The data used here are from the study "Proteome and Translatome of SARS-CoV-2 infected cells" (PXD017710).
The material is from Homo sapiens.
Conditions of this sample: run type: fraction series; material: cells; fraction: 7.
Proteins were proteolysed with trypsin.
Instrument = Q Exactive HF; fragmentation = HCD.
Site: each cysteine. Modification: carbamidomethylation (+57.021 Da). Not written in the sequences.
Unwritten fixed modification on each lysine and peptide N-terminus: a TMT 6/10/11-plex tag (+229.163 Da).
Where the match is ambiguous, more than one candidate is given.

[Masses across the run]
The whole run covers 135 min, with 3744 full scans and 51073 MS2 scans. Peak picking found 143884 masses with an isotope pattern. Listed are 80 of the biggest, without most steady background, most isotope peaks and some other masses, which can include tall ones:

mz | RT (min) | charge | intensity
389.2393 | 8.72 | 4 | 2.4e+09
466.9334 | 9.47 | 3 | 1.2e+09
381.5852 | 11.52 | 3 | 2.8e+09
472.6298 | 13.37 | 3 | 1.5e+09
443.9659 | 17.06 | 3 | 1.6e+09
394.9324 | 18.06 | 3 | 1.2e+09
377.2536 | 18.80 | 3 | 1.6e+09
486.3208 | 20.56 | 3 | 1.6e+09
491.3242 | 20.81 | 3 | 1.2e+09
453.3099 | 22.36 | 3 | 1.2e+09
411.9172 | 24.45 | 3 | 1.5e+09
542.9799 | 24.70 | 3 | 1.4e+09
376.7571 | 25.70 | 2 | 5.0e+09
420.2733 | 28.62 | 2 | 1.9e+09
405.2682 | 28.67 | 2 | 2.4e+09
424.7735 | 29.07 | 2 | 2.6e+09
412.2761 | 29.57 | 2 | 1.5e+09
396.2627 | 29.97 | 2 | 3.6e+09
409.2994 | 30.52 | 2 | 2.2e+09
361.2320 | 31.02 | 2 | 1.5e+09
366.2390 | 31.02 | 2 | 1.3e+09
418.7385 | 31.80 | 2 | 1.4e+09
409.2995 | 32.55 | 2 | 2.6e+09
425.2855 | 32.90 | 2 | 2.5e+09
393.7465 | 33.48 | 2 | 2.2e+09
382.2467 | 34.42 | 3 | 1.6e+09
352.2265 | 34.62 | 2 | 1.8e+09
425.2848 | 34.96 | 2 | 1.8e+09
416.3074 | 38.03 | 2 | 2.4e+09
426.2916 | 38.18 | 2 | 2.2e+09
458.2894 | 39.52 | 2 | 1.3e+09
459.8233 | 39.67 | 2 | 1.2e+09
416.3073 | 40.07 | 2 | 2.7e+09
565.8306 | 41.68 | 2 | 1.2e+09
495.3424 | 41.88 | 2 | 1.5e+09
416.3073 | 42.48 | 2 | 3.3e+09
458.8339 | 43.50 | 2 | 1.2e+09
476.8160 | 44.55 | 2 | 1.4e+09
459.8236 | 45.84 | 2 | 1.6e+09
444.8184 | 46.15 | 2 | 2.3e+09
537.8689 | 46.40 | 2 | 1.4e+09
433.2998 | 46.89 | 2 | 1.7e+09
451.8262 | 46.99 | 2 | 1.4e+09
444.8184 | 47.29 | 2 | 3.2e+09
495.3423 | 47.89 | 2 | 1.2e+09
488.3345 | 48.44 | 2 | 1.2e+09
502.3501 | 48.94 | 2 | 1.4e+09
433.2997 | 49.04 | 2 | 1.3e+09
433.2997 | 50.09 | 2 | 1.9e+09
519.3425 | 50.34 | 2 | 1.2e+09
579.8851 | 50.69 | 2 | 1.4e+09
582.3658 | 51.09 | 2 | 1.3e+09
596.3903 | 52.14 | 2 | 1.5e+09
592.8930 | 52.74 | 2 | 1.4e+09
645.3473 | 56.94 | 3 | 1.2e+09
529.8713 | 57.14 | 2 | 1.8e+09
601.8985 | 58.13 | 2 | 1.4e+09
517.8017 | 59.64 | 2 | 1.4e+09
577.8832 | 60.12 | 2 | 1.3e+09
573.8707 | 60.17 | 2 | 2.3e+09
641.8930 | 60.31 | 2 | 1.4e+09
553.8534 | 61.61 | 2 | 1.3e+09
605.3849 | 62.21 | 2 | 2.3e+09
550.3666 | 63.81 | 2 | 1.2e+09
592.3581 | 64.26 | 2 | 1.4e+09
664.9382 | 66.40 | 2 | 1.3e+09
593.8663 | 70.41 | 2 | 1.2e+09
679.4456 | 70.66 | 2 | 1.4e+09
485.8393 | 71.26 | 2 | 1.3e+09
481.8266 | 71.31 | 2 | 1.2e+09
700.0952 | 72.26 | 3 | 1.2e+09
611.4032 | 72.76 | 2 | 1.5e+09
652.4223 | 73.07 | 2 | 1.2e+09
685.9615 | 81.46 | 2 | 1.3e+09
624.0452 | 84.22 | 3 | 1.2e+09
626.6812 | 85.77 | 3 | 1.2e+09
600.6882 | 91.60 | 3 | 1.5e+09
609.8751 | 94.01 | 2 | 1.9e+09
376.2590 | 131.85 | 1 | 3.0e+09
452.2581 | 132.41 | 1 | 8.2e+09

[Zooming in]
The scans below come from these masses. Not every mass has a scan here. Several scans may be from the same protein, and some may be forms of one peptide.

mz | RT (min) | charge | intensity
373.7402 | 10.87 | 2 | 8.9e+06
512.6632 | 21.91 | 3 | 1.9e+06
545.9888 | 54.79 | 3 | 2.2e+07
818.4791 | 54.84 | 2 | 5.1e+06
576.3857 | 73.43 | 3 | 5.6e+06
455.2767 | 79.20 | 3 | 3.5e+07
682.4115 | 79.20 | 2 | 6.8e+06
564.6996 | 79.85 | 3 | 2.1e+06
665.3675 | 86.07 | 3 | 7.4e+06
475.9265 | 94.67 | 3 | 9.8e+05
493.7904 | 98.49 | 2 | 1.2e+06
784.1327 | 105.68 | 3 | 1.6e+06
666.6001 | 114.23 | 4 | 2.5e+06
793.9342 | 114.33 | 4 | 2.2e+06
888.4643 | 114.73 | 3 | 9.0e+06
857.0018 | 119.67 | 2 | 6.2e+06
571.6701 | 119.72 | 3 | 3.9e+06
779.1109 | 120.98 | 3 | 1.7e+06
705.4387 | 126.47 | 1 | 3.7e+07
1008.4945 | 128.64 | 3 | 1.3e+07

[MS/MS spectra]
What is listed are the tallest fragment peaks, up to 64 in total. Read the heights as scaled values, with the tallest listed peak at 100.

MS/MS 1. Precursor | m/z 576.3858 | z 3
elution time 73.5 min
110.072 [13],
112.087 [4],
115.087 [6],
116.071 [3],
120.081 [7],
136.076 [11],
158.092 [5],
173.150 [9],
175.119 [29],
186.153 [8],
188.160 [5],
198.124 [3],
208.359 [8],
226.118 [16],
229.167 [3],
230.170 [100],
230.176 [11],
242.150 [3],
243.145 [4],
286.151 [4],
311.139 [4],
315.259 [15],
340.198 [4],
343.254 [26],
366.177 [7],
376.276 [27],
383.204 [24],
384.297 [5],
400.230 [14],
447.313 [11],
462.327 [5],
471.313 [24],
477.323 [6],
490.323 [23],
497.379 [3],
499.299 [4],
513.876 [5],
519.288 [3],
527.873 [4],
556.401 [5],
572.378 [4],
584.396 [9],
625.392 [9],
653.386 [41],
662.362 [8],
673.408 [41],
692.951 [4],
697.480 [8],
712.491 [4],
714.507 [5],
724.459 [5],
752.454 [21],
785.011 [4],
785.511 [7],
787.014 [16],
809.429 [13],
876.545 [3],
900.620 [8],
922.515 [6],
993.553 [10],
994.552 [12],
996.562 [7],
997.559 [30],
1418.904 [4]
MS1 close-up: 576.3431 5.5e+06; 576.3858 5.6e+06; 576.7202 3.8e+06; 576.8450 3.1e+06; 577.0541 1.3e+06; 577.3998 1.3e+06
Interpretation: LQILKPEAK
Conf.: 0.99
Fragment assignments:
y1: 376.276
y2: 447.313
y4: 673.408
y6^2+: 572.378
y8^2+: 692.951
b1: 343.254
b2: 471.313
b3: 584.396
b4: 697.480
b5^2+: 527.873
a1: 315.259
a3: 556.401
int. QILK: 712.491
tag ion: 230.170

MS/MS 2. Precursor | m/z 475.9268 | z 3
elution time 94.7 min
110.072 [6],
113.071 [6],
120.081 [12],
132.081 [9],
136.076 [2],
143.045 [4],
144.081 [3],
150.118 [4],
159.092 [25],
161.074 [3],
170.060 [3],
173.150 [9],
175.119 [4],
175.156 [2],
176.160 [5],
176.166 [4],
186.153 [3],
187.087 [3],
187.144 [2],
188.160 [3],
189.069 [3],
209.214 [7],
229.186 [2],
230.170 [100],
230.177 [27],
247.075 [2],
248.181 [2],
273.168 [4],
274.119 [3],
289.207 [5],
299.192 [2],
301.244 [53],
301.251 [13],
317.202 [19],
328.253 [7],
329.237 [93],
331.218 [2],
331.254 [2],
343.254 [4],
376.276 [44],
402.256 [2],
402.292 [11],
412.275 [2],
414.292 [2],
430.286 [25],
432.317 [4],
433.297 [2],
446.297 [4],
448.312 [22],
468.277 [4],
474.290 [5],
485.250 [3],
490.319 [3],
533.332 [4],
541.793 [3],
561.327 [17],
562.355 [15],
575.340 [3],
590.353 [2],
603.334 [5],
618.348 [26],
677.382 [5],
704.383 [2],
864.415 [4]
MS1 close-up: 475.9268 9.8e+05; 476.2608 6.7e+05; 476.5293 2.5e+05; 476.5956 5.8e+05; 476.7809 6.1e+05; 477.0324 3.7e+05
Interpretation: SLMGMDWK
Conf.: 0.99
Fragment assignments:
y1: 376.276
y2: 562.355
y3: 677.382
b1: 317.202
b2: 430.286
b3: 561.327
b4: 618.348
b6: 864.415
y2-NH3^2+: 273.168
b2-H2O: 412.275
a1: 289.207
a2: 402.292
a3: 533.332
a4: 590.353
imm(W): 159.092
tag ion: 230.170

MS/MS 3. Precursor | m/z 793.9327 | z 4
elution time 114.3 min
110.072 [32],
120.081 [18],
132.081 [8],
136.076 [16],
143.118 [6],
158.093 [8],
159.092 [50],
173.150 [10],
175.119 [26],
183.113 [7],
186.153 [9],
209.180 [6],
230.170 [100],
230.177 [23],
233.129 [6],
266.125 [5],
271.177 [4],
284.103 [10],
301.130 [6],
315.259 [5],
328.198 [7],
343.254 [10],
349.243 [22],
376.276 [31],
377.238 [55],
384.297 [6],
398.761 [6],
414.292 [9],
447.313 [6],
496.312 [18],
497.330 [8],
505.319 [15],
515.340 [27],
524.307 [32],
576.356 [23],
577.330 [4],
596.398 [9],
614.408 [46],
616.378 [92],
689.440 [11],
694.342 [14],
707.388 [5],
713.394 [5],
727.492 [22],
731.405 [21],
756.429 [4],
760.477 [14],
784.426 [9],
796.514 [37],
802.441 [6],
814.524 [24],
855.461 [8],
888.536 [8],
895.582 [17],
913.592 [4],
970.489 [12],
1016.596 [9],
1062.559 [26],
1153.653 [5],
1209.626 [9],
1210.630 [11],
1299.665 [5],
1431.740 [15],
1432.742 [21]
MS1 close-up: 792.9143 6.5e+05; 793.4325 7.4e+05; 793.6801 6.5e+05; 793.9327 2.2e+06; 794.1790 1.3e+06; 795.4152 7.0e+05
Interpretation: LATVISVWNSDTQNPYHQQALAEK via the M+1 peak
Conf.: 0.85
Fragment assignments:
y1: 376.276
y2: 505.319
y3: 576.356
y4: 689.440
y5: 760.477
y6: 888.536
y7: 1016.596
y8: 1153.653
y8^2+: 577.330
y10^2+: 707.388
b1: 343.254
b2: 414.292
b3: 515.340
b4: 614.408
b5: 727.492
b6: 814.524
b7: 913.592
b3-H2O: 497.330
b4-H2O: 596.398
b6-H2O: 796.514
b7-H2O: 895.582
a1: 315.259
int. HQ: 266.125
int. WN: 301.130
imm(H): 110.072
imm(Y): 136.076
imm(W): 159.092
tag ion: 230.170

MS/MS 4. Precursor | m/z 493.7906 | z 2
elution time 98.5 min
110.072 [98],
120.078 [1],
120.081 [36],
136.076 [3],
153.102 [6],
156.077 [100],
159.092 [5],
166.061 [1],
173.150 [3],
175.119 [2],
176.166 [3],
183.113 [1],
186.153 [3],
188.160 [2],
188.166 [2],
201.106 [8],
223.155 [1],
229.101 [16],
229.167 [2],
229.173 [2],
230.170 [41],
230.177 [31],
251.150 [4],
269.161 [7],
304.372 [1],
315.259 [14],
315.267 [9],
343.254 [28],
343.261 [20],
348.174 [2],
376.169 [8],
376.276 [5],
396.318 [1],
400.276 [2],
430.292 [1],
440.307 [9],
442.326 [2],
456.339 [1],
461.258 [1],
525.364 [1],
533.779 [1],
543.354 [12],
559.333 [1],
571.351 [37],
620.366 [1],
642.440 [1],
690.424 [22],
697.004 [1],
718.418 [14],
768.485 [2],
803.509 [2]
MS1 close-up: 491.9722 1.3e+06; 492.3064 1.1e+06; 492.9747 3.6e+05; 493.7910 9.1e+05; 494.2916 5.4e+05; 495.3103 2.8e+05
Interpretation: no peptide assigned

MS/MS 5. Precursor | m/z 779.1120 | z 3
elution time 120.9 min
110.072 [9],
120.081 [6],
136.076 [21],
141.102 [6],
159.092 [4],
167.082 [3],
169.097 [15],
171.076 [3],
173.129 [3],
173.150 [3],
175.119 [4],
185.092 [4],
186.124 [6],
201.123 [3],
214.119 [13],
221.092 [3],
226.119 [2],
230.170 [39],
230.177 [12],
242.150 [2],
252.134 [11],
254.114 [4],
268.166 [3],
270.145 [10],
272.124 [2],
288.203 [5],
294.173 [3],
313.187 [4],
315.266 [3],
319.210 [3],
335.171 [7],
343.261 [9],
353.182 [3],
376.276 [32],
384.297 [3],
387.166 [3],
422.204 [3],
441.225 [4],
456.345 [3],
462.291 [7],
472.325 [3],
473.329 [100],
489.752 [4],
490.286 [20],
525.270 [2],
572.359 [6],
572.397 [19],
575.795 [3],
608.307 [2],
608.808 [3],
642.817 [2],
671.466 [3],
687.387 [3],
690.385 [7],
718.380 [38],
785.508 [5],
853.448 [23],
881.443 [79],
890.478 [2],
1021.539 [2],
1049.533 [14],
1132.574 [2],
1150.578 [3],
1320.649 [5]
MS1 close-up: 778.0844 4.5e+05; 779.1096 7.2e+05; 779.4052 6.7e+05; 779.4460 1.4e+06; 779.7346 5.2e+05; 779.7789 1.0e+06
Interpretation: PYPMYPATTSLVNVVPK
Conf.: 0.99
Fragment assignments:
y1: 376.276
y2: 473.329
y3: 572.397
y4: 671.466
y5: 785.508
b2: 490.286
b4: 718.380
b5: 881.443
b7: 1049.533
b8: 1150.578
b8-H2O: 1132.574
b10-H2O: 1320.649
a2: 462.291
a4: 690.385
a5: 853.448
a7: 1021.539
int. PA-CO: 141.102
int. PA: 169.097
int. SL-CO: 173.129
int. VN-CO: 186.124
int. SL: 201.123
int. VN: 214.119
int. PAT-H2O: 252.134
int. PAT: 270.145
int. VNV: 313.187
imm(Y): 136.076
tag ion: 230.170

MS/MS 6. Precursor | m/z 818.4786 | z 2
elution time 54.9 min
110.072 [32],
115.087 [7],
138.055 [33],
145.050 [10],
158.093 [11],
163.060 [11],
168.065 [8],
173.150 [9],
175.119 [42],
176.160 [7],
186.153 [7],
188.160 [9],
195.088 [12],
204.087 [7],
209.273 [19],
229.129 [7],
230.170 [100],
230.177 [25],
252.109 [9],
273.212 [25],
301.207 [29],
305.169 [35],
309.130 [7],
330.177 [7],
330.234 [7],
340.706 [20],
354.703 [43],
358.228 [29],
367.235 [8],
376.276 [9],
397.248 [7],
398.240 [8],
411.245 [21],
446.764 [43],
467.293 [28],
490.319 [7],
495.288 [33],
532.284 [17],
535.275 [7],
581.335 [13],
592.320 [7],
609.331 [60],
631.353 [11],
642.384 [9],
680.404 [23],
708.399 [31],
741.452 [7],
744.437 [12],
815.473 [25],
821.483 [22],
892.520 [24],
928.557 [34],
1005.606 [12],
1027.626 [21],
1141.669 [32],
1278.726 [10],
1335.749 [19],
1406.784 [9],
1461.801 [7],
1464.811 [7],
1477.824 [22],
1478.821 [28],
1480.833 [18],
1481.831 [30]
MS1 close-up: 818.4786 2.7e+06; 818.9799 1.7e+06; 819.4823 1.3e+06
Interpretation: AGHNVIALVGGATAR
Conf.: 0.99
Fragment assignments:
y1: 175.119
y6: 532.284
y7: 631.353
y8: 744.437
y9: 815.473
y10: 928.557
y11: 1027.626
y12: 1141.669
y13: 1278.726
y14: 1335.749
b1: 301.207
b2: 358.228
b3: 495.288
b4: 609.331
b5: 708.399
b6: 821.483
b7: 892.520
b7^2+: 446.764
b8: 1005.606
y1-NH3: 158.093
y2-NH3: 229.129
y3-NH3: 330.177
a1: 273.212
a2: 330.234
a3: 467.293
a4: 581.335
a5: 680.404
int. GH: 195.088
int. HN: 252.109
int. GHN: 309.130
int. NVIA: 398.240
imm(H): 110.072
tag ion: 230.170

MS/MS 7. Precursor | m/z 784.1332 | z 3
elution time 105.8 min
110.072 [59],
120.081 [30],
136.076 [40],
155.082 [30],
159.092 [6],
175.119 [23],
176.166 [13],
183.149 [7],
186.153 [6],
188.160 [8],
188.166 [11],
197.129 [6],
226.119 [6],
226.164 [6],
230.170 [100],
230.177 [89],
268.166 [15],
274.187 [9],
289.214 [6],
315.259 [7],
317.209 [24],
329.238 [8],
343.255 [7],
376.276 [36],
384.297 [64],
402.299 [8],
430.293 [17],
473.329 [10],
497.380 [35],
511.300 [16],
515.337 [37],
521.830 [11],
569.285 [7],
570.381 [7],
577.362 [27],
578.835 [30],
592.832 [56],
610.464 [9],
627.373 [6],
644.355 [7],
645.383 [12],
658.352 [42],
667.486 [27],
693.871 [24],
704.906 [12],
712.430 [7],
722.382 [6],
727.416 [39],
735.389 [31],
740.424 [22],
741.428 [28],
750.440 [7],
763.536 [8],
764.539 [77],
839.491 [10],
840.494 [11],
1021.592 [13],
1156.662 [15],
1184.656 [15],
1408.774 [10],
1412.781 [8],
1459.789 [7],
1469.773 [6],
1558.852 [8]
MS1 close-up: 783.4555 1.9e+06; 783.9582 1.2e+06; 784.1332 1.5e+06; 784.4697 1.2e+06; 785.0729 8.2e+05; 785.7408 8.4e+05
Interpretation: none found

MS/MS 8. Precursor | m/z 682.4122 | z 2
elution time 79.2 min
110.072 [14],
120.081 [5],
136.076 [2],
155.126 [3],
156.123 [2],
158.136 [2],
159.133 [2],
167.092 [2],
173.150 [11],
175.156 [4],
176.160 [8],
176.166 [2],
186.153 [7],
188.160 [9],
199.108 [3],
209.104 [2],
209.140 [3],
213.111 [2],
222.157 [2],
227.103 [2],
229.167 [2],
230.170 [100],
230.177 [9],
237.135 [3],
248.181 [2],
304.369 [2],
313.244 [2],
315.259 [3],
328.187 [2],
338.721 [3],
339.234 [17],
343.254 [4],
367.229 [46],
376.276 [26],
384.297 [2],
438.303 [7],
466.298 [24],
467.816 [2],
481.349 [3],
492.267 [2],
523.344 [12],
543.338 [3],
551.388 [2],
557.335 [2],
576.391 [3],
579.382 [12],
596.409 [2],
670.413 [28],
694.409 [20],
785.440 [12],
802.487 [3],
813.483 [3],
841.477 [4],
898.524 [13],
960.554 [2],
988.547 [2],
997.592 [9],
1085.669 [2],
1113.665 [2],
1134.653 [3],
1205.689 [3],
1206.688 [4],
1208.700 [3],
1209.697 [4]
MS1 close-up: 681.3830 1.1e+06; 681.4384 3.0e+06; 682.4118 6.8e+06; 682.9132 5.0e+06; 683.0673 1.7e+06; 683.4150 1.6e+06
Interpretation: HVIDFFK
Conf.: 0.99
Fragment assignments:
y1: 376.276
y2: 523.344
y3: 670.413
y4: 785.440
y5: 898.524
y6: 997.592
b1: 367.229
b2: 466.298
b3: 579.382
b4: 694.409
b5: 841.477
b6: 988.547
a1: 339.234
a2: 438.303
a3: 551.388
a5: 813.483
a6: 960.554
int. VID: 328.187
imm(H): 110.072
imm(F): 120.081
tag ion: 230.170
Probably mixed in: LPRPPPPEMPESLK/3 at m/z 682.73, with y3 576.391, b3 596.409, y5 802.487, b8 1113.665

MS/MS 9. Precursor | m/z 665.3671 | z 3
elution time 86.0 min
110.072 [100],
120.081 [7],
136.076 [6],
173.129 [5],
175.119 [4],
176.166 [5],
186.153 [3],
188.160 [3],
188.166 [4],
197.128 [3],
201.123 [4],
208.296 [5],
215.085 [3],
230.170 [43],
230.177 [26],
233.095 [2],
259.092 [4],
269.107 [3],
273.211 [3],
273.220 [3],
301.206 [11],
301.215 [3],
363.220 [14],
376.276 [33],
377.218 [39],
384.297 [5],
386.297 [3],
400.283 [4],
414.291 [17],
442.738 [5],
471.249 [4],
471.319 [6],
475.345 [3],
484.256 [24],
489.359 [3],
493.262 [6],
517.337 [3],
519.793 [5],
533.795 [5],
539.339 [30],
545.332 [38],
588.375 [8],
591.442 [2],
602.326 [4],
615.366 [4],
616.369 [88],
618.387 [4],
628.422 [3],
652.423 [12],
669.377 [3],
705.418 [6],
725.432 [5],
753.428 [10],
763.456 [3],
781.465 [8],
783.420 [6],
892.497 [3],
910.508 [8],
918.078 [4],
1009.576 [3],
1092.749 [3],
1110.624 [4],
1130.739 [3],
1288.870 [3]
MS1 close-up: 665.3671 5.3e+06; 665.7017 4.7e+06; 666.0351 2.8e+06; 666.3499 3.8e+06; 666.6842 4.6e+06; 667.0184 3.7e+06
Interpretation: AIMAHMTVEEIYK
Conf.: 0.99
Fragment assignments:
y1: 376.276
y2: 539.339
y3: 652.423
y4: 781.465
y5: 910.508
y6: 1009.576
y7: 1110.624
b1: 301.206
b2: 414.291
b3: 545.332
b4: 616.369
b5: 753.428
b5^2+: 377.218
b6^2+: 442.738
b7^2+: 493.262
y4-H2O: 763.456
y5-H2O: 892.497
b7-H2O^2+: 484.256
b8-H2O^2+: 533.795
a1: 273.211
a2: 386.297
a3: 517.337
a4: 588.375
a5: 725.432
int. TV-CO: 173.129
int. TV: 201.123
int. MT-H2O: 215.085
int. MT: 233.095
int. EE: 259.092
int. HM: 269.107
imm(H): 110.072
imm(Y): 136.076
tag ion: 230.170

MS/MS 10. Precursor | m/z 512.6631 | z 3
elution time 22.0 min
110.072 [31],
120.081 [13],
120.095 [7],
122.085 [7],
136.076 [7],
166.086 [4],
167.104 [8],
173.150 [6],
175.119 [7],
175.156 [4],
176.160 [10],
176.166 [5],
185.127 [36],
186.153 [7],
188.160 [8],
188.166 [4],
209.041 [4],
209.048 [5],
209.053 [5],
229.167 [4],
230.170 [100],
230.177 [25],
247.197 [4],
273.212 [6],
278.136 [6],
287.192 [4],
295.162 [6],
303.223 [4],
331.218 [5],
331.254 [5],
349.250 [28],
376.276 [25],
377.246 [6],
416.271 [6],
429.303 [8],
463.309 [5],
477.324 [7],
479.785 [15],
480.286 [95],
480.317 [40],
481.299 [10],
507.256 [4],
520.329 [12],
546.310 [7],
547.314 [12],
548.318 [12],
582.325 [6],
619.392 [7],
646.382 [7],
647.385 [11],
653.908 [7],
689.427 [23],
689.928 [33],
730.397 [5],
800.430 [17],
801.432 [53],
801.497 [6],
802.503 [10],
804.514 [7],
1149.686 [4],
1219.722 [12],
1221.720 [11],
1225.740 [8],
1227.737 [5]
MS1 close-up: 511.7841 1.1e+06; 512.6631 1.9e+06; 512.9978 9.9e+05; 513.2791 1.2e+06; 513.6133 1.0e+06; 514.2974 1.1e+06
Interpretation: TGGTIKGSK
Conf.: 0.90
Fragment assignments:
y1: 376.276
y2: 463.309
y3: 520.329
b1: 331.218
b4: 546.310
a1: 303.223
tag ion: 230.170

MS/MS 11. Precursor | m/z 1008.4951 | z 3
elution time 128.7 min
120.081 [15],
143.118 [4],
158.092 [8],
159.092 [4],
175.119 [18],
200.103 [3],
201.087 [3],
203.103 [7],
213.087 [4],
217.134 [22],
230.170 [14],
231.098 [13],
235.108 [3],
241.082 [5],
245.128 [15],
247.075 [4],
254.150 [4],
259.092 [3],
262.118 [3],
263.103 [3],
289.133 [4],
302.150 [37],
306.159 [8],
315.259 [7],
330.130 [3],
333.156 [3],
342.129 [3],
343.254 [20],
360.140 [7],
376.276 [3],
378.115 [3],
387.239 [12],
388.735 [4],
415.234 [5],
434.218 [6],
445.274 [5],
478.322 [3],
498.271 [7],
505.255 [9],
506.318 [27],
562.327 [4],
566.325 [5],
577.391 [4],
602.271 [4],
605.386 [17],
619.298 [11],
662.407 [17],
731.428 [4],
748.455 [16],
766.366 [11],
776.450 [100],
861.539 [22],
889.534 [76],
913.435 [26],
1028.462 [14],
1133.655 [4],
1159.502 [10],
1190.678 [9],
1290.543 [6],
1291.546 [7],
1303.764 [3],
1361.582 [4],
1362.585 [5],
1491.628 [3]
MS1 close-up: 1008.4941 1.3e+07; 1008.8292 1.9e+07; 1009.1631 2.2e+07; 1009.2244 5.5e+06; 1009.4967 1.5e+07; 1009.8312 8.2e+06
Interpretation: LYVGNIPFGITEEAMMDFFNAQMR
Conf.: 0.99
Fragment assignments:
y1: 175.119
y2: 306.159
y3: 434.218
y4: 505.255
y5: 619.298
y6: 766.366
y7: 913.435
y8: 1028.462
y9: 1159.502
y10: 1290.543
y11: 1361.582
b1: 343.254
b2: 506.318
b3: 605.386
b4: 662.407
b5: 776.450
b6: 889.534
b8: 1133.655
b9: 1190.678
b10: 1303.764
y1-NH3: 158.092
y2-NH3: 289.133
y5-NH3: 602.271
a1: 315.259
a2: 478.322
a3: 577.391
a5: 748.455
a6: 861.539
int. AQ: 200.103
int. EA: 201.087
int. TE-CO: 203.103
int. TE-H2O: 213.087
int. PF-CO: 217.134
int. TE: 231.098
int. DF-CO: 235.108
int. EE-H2O: 241.082
int. PF: 245.128
int. MD: 247.075
int. EE: 259.092
int. FN: 262.118
int. DF: 263.103
int. PFG: 302.150
int. EEA: 330.130
int. FNA: 333.156
int. TEE-H2O: 342.129
int. TEE: 360.140
int. MMD: 378.115
int. IPFG: 415.234
imm(F): 120.081
tag ion: 230.170
y10 M+1: 1291.546
y11 M+1: 1362.585

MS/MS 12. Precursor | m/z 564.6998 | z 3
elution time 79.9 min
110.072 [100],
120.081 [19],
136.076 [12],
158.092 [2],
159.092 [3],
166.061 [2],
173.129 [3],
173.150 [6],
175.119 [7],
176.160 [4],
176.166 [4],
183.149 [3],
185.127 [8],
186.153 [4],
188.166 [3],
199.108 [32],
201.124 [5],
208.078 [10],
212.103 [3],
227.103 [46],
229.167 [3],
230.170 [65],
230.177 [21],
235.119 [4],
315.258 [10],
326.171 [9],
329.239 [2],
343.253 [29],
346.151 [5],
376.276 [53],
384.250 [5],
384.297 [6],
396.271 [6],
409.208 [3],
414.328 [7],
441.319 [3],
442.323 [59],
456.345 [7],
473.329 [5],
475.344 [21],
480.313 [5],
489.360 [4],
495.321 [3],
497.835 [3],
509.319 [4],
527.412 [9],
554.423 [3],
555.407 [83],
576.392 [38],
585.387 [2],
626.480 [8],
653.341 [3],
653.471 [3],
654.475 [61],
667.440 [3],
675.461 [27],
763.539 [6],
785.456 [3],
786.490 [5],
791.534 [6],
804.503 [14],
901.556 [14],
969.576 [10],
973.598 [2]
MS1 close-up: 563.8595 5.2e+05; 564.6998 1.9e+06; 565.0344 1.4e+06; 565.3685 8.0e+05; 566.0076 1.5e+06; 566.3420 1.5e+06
Interpretation: LVIVHPEVTVK
Conf.: 0.99
Fragment assignments:
y1: 376.276
y2: 475.344
y3: 576.392
y4: 675.461
y5: 804.503
y6: 901.556
b1: 343.253
b2: 442.323
b3: 555.407
b4: 654.475
b5: 791.534
b5^2+: 396.271
b7^2+: 509.319
y5-H2O: 786.490
a1: 315.258
a2: 414.328
a3: 527.412
a4: 626.480
a5: 763.539
int. VT-CO: 173.129
int. PE-CO: 199.108
int. VT: 201.124
int. PE: 227.103
int. HP: 235.119
int. PEV: 326.171
imm(H): 110.072
tag ion: 230.170

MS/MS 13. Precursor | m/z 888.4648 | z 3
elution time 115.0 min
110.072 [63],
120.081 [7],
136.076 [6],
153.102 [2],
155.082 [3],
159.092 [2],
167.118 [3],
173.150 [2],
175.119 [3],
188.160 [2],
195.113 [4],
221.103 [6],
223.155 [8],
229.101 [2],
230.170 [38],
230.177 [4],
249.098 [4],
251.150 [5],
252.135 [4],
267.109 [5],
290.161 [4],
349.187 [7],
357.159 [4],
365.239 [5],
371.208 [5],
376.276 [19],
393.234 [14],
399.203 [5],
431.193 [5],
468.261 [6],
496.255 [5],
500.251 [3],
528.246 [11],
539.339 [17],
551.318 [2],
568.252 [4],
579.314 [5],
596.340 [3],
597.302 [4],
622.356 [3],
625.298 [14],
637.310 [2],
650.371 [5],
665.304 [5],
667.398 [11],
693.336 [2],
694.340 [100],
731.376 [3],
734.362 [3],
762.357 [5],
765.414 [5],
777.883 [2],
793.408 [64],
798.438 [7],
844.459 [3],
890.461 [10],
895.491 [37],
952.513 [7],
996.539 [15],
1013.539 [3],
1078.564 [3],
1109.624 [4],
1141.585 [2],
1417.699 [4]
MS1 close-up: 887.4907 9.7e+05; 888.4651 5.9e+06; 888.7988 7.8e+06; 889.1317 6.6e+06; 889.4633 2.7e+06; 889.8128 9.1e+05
Interpretation: YWDVPPPGFEHITPMQYK
Conf.: 0.99
Fragment assignments:
y1: 376.276
y2: 539.339
y3: 667.398
y4: 798.438
y5: 895.491
y6: 996.539
y7: 1109.624
b1: 393.234
b2: 579.314
b3: 694.340
b4: 793.408
b5: 890.461
b8: 1141.585
b10: 1417.699
b11^2+: 777.883
y3-NH3: 650.371
a1: 365.239
a2: 551.318
a4: 765.414
int. PG: 155.082
int. PP-CO: 167.118
int. PP: 195.113
int. HI-CO: 223.155
int. PM: 229.101
int. EH-H2O: 249.098
int. HI: 251.150
int. PPG: 252.135
int. EH: 267.109
int. PPPG: 349.187
int. PMQ: 357.159
int. PPGF: 399.203
int. PGFE: 431.193
int. PPPGF: 496.255
int. PPGFE: 528.246
int. PGFEH: 568.252
int. PPPGFE: 625.298
int. PPGFEH: 665.304
imm(H): 110.072
imm(F): 120.081
imm(Y): 136.076
imm(W): 159.092
tag ion: 230.170

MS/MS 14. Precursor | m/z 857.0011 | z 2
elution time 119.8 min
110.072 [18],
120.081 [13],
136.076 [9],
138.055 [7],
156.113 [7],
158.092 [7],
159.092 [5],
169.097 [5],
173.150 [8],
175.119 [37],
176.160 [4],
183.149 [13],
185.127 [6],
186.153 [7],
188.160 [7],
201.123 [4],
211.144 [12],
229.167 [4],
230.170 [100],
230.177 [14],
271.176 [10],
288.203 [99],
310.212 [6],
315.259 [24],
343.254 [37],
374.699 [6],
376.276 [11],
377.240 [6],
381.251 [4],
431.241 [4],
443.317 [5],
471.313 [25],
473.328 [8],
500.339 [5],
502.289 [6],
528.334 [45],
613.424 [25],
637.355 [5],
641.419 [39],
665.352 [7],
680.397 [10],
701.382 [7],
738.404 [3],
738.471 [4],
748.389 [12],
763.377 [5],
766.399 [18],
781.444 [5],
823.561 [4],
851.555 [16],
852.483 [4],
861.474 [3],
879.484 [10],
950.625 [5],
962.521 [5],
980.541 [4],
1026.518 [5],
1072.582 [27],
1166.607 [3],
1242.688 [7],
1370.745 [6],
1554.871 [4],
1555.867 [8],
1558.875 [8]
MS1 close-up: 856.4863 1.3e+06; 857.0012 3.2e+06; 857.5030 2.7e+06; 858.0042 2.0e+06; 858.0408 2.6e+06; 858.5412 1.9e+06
Interpretation: LQGLPIVAGTMDIR
Conf.: 0.99
Fragment assignments:
y1: 175.119
y2: 288.203
y7: 763.377
y10: 1072.582
y12: 1242.688
y13: 1370.745
b1: 343.254
b2: 471.313
b3: 528.334
b4: 641.419
b5: 738.471
b6: 851.555
b7: 950.625
y1-NH3: 158.092
y2-NH3: 271.176
a1: 315.259
a2: 443.317
a3: 500.339
a4: 613.424
a6: 823.561
int. LP-CO: 183.149
int. LP: 211.144
int. PIV: 310.212
int. GLPI: 381.251
tag ion: 230.170

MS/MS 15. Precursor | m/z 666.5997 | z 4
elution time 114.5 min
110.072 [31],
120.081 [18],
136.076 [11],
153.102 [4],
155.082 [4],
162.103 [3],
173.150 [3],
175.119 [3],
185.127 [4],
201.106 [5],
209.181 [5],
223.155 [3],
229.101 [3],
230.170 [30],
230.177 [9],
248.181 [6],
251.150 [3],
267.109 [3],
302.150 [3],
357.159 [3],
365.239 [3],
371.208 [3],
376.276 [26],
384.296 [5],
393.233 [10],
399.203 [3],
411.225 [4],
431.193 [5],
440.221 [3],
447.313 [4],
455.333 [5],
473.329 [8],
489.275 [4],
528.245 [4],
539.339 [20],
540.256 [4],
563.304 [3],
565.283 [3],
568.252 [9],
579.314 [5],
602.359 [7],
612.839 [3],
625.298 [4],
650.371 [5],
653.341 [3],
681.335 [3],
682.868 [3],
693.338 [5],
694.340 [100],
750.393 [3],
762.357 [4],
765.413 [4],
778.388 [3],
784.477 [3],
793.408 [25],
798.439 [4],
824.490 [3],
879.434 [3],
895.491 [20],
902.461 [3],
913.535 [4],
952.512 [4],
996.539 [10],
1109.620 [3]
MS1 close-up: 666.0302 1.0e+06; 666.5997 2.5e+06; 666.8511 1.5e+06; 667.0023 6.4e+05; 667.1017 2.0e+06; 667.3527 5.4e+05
Same neutral mass as scan 13, at another charge. Recurring here: that scan's b3, b4, y1, y2, y4, y5, y6 and y7.
Interpretation: YWDVPPPGFEHITPMQYK
Conf.: 0.99
Fragment assignments:
y1: 376.276
y2: 539.339
y4: 798.439
y5: 895.491
y6: 996.539
y7: 1109.620
b1: 393.233
b2: 579.314
b3: 694.340
b4: 793.408
y3-NH3: 650.371
a1: 365.239
a4: 765.413
int. PG: 155.082
int. PM-CO: 201.106
int. HI-CO: 223.155
int. PM: 229.101
int. HI: 251.150
int. EH: 267.109
int. PGF: 302.150
int. PMQ: 357.159
int. PPGF: 399.203
int. PGFE: 431.193
int. PPGFE: 528.245
int. PGFEH: 568.252
int. PPPGFE: 625.298
int. PGFEHI: 681.335
imm(H): 110.072
imm(F): 120.081
imm(Y): 136.076
tag ion: 230.170

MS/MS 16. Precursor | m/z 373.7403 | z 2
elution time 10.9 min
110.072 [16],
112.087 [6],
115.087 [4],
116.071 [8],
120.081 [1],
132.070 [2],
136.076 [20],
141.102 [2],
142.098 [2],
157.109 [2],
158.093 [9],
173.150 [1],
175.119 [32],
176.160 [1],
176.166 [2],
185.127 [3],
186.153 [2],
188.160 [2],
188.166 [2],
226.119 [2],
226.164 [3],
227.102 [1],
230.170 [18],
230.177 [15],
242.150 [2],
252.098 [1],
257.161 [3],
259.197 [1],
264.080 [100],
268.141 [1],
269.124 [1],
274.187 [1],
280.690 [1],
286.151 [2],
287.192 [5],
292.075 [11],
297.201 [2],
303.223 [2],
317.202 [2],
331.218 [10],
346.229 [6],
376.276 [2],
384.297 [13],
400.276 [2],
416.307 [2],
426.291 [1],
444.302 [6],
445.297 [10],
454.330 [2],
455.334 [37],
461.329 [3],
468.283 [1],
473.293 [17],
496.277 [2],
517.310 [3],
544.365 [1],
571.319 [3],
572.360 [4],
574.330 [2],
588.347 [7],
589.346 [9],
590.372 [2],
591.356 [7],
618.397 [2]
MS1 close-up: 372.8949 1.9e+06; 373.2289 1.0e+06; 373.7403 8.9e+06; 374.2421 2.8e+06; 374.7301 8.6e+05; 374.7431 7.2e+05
Interpretation: unassigned

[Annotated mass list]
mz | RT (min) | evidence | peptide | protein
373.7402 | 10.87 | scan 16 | not assigned | -
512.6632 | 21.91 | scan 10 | TGGTIKGSK | RBM12
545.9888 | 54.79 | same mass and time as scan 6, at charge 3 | AGHNVIALVGGATAR | YARS2
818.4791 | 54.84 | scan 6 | AGHNVIALVGGATAR | YARS2
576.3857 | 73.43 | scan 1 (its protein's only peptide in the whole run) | LQILKPEAK | DUSP12 (rests on one peptide)
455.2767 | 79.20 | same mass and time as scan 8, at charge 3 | HVIDFFK | RBM12
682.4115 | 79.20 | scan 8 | HVIDFFK | RBM12
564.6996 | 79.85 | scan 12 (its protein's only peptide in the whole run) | LVIVHPEVTVK | GEMIN4 (rests on one peptide)
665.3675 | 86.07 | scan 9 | AIMAHMTVEEIYK | FLOT1
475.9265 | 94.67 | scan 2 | SLMGMDWK | CPVL
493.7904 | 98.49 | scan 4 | not assigned | -
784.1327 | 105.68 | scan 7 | not assigned | -
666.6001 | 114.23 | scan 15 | YWDVPPPGFEHITPMQYK | U2AF2
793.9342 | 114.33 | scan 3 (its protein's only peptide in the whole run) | LATVISVWNSDTQNPYHQQALAEK via the M+1 peak | GEMIN4 (rests on one peptide)
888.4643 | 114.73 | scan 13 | YWDVPPPGFEHITPMQYK | U2AF2
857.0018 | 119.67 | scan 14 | LQGLPIVAGTMDIR | RBM12
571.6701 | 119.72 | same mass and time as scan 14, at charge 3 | LQGLPIVAGTMDIR | RBM12
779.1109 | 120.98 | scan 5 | PYPMYPATTSLVNVVPK | CDK5
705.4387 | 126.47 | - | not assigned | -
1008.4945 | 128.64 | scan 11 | LYVGNIPFGITEEAMMDFFNAQMR | U2AF2

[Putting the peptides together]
- Scans 3 and 12: 2 peptides of Gem-associated protein 4 (GEMIN4, P57678). These scans cover residues 269-292 and 552-562 of its 1058 residues.
- Scans 8, 10 and 14: 3 peptides of RNA-binding protein 12 (RBM12, Q9NTZ6). These scans cover residues 7-20, 60-68 and 445-451 of its 932 residues.
- Scans 11, 13 and 15: 2 peptides of Splicing factor U2AF 65 kDa subunit (U2AF2, P26368). These scans cover residues 91-108 and 151-174 of its 475 residues.